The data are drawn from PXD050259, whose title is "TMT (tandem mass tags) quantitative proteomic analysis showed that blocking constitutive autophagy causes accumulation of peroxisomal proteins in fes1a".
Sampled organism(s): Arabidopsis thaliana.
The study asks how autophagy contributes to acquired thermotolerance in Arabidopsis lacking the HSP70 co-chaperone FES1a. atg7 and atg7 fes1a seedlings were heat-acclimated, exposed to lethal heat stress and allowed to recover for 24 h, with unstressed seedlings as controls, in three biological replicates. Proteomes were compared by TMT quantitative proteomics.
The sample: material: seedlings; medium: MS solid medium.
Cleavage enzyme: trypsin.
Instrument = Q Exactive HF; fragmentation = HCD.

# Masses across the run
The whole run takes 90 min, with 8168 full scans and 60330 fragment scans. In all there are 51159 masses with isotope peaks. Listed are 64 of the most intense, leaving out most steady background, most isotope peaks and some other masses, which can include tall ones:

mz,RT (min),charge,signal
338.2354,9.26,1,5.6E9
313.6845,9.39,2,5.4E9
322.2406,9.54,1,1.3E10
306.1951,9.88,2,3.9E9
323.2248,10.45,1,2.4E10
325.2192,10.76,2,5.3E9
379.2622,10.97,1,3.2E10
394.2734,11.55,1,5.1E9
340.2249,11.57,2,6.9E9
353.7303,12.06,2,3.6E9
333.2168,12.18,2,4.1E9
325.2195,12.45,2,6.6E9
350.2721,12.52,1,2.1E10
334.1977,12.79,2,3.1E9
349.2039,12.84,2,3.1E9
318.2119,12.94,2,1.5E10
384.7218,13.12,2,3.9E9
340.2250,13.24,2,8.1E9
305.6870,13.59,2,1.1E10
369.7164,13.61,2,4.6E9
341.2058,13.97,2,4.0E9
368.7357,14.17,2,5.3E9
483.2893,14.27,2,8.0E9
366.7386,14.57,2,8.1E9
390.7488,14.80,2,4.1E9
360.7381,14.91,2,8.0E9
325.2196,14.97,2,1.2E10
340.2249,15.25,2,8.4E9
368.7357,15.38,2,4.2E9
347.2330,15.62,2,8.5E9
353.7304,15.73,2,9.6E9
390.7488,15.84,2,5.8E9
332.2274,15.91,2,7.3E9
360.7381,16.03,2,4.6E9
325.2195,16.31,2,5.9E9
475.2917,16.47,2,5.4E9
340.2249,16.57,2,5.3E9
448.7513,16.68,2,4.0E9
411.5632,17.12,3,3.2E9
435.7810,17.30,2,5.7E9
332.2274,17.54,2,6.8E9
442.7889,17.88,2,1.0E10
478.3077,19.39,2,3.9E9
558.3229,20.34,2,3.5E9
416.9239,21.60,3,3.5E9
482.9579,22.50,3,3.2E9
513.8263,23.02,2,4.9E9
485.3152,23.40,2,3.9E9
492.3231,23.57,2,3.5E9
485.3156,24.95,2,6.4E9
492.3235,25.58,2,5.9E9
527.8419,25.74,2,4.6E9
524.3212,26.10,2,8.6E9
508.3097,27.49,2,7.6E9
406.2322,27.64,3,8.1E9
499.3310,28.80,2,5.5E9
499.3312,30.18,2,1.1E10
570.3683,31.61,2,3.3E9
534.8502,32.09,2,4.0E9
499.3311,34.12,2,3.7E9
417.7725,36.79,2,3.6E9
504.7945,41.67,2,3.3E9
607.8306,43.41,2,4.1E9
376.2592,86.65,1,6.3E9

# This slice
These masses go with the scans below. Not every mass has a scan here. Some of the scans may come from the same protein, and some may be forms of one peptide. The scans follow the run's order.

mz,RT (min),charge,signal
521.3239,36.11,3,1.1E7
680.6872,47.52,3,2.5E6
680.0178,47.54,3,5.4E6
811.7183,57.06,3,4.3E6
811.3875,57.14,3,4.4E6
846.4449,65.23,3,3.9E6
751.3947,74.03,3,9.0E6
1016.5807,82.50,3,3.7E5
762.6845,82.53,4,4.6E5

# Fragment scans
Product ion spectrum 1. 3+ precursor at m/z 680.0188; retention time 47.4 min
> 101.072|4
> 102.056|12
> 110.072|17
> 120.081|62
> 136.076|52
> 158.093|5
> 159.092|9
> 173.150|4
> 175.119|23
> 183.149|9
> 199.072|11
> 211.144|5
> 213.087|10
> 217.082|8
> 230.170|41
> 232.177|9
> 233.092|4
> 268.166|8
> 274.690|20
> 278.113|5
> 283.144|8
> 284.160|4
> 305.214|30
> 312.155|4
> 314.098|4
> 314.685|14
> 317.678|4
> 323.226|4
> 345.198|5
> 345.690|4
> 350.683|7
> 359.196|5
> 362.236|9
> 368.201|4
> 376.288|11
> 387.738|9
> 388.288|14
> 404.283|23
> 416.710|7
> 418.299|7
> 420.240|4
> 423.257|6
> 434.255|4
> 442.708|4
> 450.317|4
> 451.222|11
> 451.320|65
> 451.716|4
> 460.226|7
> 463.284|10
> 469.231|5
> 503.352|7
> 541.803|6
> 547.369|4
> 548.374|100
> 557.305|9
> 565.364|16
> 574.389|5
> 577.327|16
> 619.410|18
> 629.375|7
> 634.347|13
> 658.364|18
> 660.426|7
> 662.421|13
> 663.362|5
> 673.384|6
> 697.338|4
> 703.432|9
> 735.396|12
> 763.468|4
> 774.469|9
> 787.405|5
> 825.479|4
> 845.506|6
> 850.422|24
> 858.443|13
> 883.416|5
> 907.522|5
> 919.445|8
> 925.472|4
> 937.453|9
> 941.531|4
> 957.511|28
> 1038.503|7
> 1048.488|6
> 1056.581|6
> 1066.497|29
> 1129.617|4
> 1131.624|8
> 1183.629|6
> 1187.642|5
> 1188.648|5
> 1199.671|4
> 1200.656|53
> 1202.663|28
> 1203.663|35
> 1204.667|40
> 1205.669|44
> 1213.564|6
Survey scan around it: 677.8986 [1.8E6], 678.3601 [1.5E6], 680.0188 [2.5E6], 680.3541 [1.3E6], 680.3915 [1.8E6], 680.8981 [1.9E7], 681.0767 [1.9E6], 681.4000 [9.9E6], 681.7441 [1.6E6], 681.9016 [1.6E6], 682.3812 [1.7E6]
Peaks accounted for: y1 +K(+304.21) at 451.320, y2 +P at 548.374, y2^2+ at 274.690, y3 +N at 662.421, y4 +Y at 825.479, b1 +(+304.21)-G at 362.236, b2 +T at 463.284, b3 +N at 577.327, b4 +G at 634.347, b5 +T at 735.396, b6 +D at 850.422, b7 +S at 937.453, b8 +E at 1066.497, b9 +F at 1213.564, b7-H2O at 919.445, b8-H2O at 1048.488, a8 at 1038.503, imm(E) at 102.056, imm(F) at 120.081, imm(Y) at 136.076, cleaved tag at 305.214
Suggested sequence: (+304.21)-GTNGTDSEFYNPK(+304.21) (almost certain)
Looks chimeric with: (+304.21)-VVAEAAQAAAR (2+, m/z 680.90): y1 at 175.119, b2 at 503.352, b3 at 574.389, y7 at 658.364, b4 at 703.432, b5 at 774.469, y8 at 787.405, b6 at 845.506, y9 at 858.443, y10 at 957.511

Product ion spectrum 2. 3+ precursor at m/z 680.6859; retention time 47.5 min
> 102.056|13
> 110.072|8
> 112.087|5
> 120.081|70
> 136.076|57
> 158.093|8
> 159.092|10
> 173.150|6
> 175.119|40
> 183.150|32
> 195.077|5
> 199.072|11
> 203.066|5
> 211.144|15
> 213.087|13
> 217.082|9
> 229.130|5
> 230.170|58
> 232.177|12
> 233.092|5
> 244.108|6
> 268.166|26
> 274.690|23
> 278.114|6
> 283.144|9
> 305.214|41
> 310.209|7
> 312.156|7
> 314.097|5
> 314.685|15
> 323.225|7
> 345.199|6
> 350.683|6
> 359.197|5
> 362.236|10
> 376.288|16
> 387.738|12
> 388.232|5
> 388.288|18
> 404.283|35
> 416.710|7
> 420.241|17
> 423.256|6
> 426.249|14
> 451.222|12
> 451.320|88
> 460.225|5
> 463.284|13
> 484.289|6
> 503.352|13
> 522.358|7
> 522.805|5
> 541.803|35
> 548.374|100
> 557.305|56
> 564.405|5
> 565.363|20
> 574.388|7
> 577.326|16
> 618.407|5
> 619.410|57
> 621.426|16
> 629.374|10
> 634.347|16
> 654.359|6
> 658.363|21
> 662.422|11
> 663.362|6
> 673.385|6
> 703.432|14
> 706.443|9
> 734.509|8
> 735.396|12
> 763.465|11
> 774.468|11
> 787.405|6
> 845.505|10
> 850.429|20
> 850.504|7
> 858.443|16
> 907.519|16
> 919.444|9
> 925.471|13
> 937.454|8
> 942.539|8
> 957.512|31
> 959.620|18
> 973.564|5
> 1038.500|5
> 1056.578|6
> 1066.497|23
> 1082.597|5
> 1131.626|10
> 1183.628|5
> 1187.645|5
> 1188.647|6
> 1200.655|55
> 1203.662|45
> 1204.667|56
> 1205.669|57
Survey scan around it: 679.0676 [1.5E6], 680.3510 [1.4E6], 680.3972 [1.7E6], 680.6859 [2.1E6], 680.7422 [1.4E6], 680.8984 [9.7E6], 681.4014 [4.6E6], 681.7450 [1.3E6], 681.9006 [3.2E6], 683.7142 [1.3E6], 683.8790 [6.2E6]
Peaks accounted for: y1 +K(+304.21) at 451.320, y2 +P at 548.374, y2^2+ at 274.690, y3 +N at 662.422, b1 +(+304.21)-G at 362.236, b2 +T at 463.284, b3 +N at 577.326, b4 +G at 634.347, b5 +T at 735.396, b6 +D at 850.429, b7 +S at 937.454, b8 +E at 1066.497, b7-H2O at 919.444, a8 at 1038.500, imm(E) at 102.056, imm(F) at 120.081, imm(Y) at 136.076, cleaved tag at 305.214
Suggested sequence: (+304.21)-GTNGTDSEFYNPK(+304.21) isolated at M+2 (almost certain)

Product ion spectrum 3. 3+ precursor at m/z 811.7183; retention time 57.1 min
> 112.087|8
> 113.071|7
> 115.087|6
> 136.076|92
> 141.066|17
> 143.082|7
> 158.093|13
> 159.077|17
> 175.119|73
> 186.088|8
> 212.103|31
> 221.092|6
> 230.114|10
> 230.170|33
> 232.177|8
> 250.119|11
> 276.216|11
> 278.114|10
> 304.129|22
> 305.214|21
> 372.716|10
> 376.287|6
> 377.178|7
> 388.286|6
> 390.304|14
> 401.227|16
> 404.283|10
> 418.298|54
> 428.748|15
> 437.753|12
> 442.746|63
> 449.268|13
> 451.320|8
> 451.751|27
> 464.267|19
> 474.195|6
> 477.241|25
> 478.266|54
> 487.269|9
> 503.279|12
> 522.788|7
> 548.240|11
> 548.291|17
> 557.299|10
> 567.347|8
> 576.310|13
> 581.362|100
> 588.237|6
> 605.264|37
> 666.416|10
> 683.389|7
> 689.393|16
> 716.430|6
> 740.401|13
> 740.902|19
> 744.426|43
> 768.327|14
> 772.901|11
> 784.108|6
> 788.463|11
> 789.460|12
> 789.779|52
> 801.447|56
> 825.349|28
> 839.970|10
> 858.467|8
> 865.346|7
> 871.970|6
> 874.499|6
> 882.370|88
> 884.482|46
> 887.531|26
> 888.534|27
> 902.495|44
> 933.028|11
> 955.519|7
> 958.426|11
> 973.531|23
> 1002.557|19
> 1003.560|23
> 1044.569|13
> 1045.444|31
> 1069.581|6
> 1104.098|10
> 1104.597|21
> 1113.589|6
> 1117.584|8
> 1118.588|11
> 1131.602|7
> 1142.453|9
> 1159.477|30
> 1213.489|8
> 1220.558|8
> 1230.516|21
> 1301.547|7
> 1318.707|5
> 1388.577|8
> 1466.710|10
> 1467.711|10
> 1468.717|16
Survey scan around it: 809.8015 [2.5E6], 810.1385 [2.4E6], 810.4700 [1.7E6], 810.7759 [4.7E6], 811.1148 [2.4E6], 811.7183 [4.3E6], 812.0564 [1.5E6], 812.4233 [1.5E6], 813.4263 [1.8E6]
Peaks accounted for: y1 +R at 175.119, y3 +SD at 377.178, y5 +GN at 548.240, y6 +G at 605.264, y7 +Y at 768.327, y8 +G at 825.349, y9 +G at 882.370, y11 +NY at 1159.477, y12 +A at 1230.516, y13 +A at 1301.547, y14 +S at 1388.577, b1 +(+304.21)-I at 418.298, b2 +Y at 581.362, b3 +Y at 744.426, b4 +G at 801.447, b5 +T at 902.495, b6 +A at 973.531, b7 +A at 1044.569, b8 +S at 1131.602, y1-NH3 at 158.093, y4-NH3 at 474.195, y6-NH3 at 588.237, y9-NH3 at 865.346, y11-NH3 at 1142.453, y12-NH3 at 1213.489, b5-H2O at 884.482, b6-H2O at 955.519, b8-H2O at 1113.589, a1 at 390.304, a3 at 716.430, a5 at 874.499, internal AA-CO at 115.087, internal GT-H2O at 141.066, internal AA at 143.082, internal GT at 159.077, internal AN at 186.088, internal GTA-H2O at 212.103, internal YG at 221.092, internal GTA at 230.114, internal NY-CO at 250.119, internal NY at 278.114, imm(R-NH3) at 112.087, imm(Y) at 136.076, cleaved tag at 305.214
Suggested sequence: (+304.21)-IYYGTAASAANYGGYGGNSDR isolated at M+1 (almost certain)

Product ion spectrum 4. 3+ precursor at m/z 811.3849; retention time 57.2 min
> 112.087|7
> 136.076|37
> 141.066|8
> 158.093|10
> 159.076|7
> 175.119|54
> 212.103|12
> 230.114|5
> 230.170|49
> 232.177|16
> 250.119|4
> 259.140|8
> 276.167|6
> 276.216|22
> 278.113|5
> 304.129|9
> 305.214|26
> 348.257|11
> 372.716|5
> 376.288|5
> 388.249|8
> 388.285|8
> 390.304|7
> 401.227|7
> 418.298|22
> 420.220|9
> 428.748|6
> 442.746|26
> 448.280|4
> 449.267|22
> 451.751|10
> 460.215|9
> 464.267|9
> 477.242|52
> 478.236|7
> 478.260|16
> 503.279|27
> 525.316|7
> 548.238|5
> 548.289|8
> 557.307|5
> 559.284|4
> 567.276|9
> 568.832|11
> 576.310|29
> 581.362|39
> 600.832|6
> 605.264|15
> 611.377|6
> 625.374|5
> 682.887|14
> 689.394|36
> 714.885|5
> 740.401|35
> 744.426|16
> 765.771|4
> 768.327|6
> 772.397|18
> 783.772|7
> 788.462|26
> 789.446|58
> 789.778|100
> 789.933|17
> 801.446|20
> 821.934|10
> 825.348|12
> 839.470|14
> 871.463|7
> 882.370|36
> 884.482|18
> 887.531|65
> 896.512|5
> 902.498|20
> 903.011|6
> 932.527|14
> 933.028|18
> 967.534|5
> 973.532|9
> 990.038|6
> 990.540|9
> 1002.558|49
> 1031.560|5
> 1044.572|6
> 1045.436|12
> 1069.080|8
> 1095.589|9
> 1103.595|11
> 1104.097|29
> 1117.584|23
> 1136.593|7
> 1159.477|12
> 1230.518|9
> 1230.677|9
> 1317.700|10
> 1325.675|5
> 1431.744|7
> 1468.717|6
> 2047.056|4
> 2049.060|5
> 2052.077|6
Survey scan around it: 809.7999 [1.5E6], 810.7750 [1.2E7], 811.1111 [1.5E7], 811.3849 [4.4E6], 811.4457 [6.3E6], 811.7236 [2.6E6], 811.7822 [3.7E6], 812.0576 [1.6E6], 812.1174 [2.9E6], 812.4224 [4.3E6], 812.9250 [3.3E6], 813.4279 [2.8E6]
Peaks accounted for: y1 +R at 175.119, y5 at 548.238, y6 +G at 605.264, y7 +Y at 768.327, y8 +G at 825.348, y9 +G at 882.370, y10 +Y at 1045.436, y11 +N at 1159.477, y12 +A at 1230.518, b1 +(+304.21)-I at 418.298, b2 +Y at 581.362, b3 +Y at 744.426, b4 +G at 801.446, b5 +T at 902.498, b6 +A at 973.532, b7 +A at 1044.572, y1-NH3 at 158.093, b5-H2O at 884.482, a1 at 390.304, internal GTA-H2O at 212.103, internal GTA at 230.114, internal YGG at 278.113, imm(R-NH3) at 112.087, imm(Y) at 136.076, cleaved tag at 305.214
Suggested sequence: (+304.21)-IYYGTAASAANYGGYGGNSDR (almost certain)
Looks chimeric with: (+304.21)-M(+15.99)DK(+304.21)NSIDDVVLVGGSTR (3+, m/z 810.78): y2 at 276.167, y4 at 420.220, y5 at 477.242, b2 at 567.276, y6 at 576.310, y7 at 689.394, y8 at 788.462, y9 at 887.531, y10 at 1002.558, y11 at 1117.584, y12 at 1230.677, y13 at 1317.700, y14 at 1431.744

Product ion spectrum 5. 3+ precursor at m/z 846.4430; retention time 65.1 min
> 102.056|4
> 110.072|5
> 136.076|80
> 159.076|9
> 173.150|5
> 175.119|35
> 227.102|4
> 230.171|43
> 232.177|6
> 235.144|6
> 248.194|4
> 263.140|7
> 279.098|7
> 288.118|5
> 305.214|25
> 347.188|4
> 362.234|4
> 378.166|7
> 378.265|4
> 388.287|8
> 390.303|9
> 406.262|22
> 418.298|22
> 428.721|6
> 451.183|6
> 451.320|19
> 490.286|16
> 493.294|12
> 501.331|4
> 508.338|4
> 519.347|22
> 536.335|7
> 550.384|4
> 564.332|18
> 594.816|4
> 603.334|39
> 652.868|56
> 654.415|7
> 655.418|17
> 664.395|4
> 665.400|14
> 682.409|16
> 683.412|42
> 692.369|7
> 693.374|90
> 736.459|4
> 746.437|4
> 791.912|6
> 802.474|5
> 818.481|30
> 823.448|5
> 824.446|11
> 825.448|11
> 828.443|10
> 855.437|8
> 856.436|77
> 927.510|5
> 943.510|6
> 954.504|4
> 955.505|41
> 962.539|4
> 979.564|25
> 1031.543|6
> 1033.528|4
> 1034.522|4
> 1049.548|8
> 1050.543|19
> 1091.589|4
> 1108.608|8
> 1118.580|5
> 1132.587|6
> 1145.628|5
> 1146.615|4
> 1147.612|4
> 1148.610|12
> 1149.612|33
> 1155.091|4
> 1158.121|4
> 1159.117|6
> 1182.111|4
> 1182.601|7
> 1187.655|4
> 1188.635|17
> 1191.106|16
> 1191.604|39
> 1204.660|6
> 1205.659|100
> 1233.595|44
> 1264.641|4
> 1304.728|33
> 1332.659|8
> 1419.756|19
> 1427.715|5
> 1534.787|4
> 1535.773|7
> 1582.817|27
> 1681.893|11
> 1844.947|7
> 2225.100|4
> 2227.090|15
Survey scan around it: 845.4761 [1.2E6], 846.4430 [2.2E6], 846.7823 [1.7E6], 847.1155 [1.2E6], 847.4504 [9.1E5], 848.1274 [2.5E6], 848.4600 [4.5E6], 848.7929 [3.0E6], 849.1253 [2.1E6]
Peaks accounted for: y1 +R at 175.119, y3 +K(+304.21)E at 736.459, y5 +GW at 979.564, y5^2+ at 490.286, y6 +E at 1108.608, y7 +P at 1205.659, y7^2+ at 603.334, y8 +V at 1304.728, y8^2+ at 652.868, y9 +D at 1419.756, y10 +Y at 1582.817, y10^2+ at 791.912, y11 +V at 1681.893, y12 +Y at 1844.947, b1 +(+304.21)-T at 406.262, b2 +S at 493.294, b3 +A at 564.332, b4 +E at 693.374, b5 +Y at 856.436, b6 +V at 955.505, b8 +YD at 1233.595, b9 +V at 1332.659, b15^2+ at 1182.111, y5-NH3 at 962.539, y6-NH3 at 1091.589, y7-H2O at 1187.655, y7-NH3 at 1188.635, y7-NH3^2+ at 594.816, a1 at 378.265, a3 at 536.335, a5 at 828.443, a6 at 927.510, internal SA at 159.076, internal PE at 227.102, internal YV-CO at 235.144, internal YV at 263.140, internal YD at 279.098, internal SAE at 288.118, internal VYD at 378.166, internal SAEY at 451.183, internal PEGWK(+304.21)E at 1031.543, imm(E) at 102.056, imm(Y) at 136.076, cleaved tag at 305.214
Suggested sequence: (+304.21)-TSAEYVYDVPEGWK(+304.21)ER (almost certain)

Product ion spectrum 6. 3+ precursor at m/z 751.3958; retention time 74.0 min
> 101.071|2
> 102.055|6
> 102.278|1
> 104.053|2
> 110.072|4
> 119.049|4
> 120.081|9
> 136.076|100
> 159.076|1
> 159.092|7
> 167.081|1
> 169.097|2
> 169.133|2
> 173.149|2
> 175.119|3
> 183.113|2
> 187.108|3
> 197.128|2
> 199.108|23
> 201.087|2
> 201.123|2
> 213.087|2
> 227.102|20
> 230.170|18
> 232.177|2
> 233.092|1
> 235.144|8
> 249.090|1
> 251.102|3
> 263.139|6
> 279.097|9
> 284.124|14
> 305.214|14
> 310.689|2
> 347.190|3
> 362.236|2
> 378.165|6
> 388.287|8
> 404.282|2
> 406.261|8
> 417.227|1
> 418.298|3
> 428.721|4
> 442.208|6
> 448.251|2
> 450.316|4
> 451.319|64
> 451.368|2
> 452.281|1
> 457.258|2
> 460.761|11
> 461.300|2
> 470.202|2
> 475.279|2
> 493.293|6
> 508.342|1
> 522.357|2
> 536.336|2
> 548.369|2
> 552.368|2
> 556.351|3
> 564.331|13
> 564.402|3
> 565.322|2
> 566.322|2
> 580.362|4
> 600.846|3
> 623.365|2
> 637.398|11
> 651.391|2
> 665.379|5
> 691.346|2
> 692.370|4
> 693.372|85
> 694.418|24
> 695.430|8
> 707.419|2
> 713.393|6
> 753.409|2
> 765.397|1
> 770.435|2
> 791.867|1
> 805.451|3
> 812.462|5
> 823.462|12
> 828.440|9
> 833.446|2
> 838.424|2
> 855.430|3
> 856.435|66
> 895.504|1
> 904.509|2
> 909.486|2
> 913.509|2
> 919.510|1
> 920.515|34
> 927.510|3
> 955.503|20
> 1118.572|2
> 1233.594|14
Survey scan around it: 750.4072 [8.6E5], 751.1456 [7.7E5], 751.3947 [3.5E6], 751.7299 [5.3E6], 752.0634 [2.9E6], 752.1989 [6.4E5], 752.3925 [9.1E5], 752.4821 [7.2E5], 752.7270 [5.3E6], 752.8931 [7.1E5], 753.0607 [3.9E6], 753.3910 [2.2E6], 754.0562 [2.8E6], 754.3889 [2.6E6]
Relative to scan 5, the neutral mass is about 285.14 Da lighter. The peaks in common include scan 5's b1, b2, b3, b4, b5, b6 and b8. Shifted by that mass, divided by the ion's charge: scan 5's y3 to 451.319 (y1 here), y5 to 694.418 (y3 here), y6 to 823.462 (y4 here), y7 to 920.515 (y5 here), y7^2+ to 460.761 (y5^2+ here).
Peaks accounted for: y1 +K(+304.21) at 451.319, y2 +W at 637.398, y3 +G at 694.418, y4 +E at 823.462, y5 +P at 920.515, y5^2+ at 460.761, b1 +(+304.21)-T at 406.261, b2 +S at 493.293, b3 +A at 564.331, b4 +E at 693.372, b5 +Y at 856.435, b6 +V at 955.503, b7 +Y at 1118.572, b8 +D at 1233.594, y2-NH3^2+ at 310.689, y4-H2O at 805.451, b2-H2O at 475.279, b5-H2O at 838.424, a3 at 536.336, a4 at 665.379, a5 at 828.440, a6 at 927.510, internal SA at 159.076, internal VP-CO at 169.133, internal VP at 197.128, internal PE-CO at 199.108, internal AE at 201.087, internal PE at 227.102, internal YV-CO at 235.144, internal YD-CO at 251.102, internal YV at 263.139, internal YD at 279.097, internal PEG at 284.124, internal VYD at 378.165, internal PEGW at 470.202, imm(E) at 102.055, imm(Y) at 136.076, imm(W) at 159.092, cleaved tag at 305.214
Suggested sequence: (+304.21)-TSAEYVYDVPEGWK(+304.21) (almost certain)

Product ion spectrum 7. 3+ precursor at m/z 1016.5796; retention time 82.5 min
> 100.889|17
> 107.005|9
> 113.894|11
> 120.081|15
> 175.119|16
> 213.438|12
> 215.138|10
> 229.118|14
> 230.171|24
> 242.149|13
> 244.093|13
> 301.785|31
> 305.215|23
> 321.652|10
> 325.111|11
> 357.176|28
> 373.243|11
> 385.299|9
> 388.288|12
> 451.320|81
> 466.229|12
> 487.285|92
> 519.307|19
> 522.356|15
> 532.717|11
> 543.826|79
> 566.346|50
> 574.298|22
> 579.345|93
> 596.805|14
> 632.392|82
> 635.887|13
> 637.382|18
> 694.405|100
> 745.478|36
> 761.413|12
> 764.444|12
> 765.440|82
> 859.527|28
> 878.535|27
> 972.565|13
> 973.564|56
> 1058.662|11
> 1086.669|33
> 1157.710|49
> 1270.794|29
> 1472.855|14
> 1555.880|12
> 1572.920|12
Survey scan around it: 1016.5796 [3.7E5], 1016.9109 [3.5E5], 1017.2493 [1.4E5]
Peaks accounted for: y1 +K(+304.21) at 451.320, y2 +D at 566.346, y3 +A at 637.382, y4 +G at 694.405, y5 +A at 765.440, y6 +I at 878.535, b2 +(+304.21)-DV at 519.307, b3 +I at 632.392, b4 +L at 745.478, b5 +N at 859.527, b6 +N at 973.564, b7 +L at 1086.669, b9 +AL at 1270.794, b11 +SD at 1472.855, internal VE at 229.118, internal LQ at 242.149, internal QD at 244.093, internal LQD at 357.176, cleaved tag at 305.215
Suggested sequence: (+304.21)-DVILNNLALSDVELQDLIAGADK(+304.21) (almost certain)

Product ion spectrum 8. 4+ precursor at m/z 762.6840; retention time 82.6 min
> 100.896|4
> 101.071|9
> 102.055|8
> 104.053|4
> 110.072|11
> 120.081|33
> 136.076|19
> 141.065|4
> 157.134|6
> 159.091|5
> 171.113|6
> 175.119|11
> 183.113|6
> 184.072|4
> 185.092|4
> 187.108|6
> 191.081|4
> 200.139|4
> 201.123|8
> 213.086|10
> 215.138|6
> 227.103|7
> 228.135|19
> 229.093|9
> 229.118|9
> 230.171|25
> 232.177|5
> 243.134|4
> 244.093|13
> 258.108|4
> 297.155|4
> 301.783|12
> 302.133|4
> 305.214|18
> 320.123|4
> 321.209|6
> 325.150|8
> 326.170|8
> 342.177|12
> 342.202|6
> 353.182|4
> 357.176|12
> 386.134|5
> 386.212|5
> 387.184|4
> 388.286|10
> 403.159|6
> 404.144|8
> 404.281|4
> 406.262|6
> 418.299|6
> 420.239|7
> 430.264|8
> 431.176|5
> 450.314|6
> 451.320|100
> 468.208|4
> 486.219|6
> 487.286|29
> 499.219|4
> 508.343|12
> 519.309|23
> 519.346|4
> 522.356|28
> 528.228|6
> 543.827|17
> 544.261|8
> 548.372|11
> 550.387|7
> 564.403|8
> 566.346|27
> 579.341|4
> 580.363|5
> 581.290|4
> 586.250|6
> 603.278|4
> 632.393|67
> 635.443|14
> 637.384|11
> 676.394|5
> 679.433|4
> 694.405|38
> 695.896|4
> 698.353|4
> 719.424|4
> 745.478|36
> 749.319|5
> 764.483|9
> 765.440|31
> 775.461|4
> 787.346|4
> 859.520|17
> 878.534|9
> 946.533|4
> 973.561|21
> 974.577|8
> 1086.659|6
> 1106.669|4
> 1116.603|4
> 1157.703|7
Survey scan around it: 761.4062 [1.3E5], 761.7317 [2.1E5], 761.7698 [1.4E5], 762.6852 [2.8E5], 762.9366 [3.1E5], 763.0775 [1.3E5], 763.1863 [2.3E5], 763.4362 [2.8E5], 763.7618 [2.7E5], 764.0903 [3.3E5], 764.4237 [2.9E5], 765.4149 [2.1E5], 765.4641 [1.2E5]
Same neutral mass as scan 7, in a different charge state and at about the same time. Recurring here: scan 7's b5, b6, y1, y2, y3, y4, y5 and y6.
Peaks accounted for: y1 +K(+304.21) at 451.320, y2 +D at 566.346, y3 +A at 637.384, y4 +G at 694.405, y5 +A at 765.440, y6 +I at 878.534, b1 +(+304.21)-D at 420.239, b2 +V at 519.309, b3 +I at 632.393, b4 +L at 745.478, b5 +N at 859.520, b6 +N at 973.561, y4-H2O at 676.394, y7-NH3 at 974.577, internal GAD at 244.093, internal SDV at 302.133, internal LNN at 342.177, internal VEL at 342.202, internal LQD at 357.176, internal SDVE at 431.176, internal ELQD at 486.219, imm(Q) at 101.071, imm(E) at 102.055, cleaved tag at 305.214
Suggested sequence: (+304.21)-DVILNNLALSDVELQDLIAGADK(+304.21) (almost certain)

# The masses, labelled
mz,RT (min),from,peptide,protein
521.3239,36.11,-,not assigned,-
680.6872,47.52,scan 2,(+304.21)-GTNGTDSEFYNPK(+304.21) isolated at M+2,At3g63540
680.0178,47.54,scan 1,(+304.21)-GTNGTDSEFYNPK(+304.21),At3g63540
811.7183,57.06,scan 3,(+304.21)-IYYGTAASAANYGGYGGNSDR isolated at M+1,At3g63540
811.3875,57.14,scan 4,(+304.21)-IYYGTAASAANYGGYGGNSDR,At3g63540
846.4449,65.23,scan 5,(+304.21)-TSAEYVYDVPEGWK(+304.21)ER,At3g63540
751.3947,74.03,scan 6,(+304.21)-TSAEYVYDVPEGWK(+304.21),At3g63540
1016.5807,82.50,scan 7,(+304.21)-DVILNNLALSDVELQDLIAGADK(+304.21),At3g63540
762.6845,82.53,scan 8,(+304.21)-DVILNNLALSDVELQDLIAGADK(+304.21),At3g63540

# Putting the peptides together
- Scans 1, 2, 3, 4, 5, 6, 7 and 8: 5 peptides of Thylakoid lumenal 19 kDa protein, chloroplastic (At3g63540, P82658). These scans cover residues 60-80, 82-97, 105-117 and 138-160 of its 229 residues.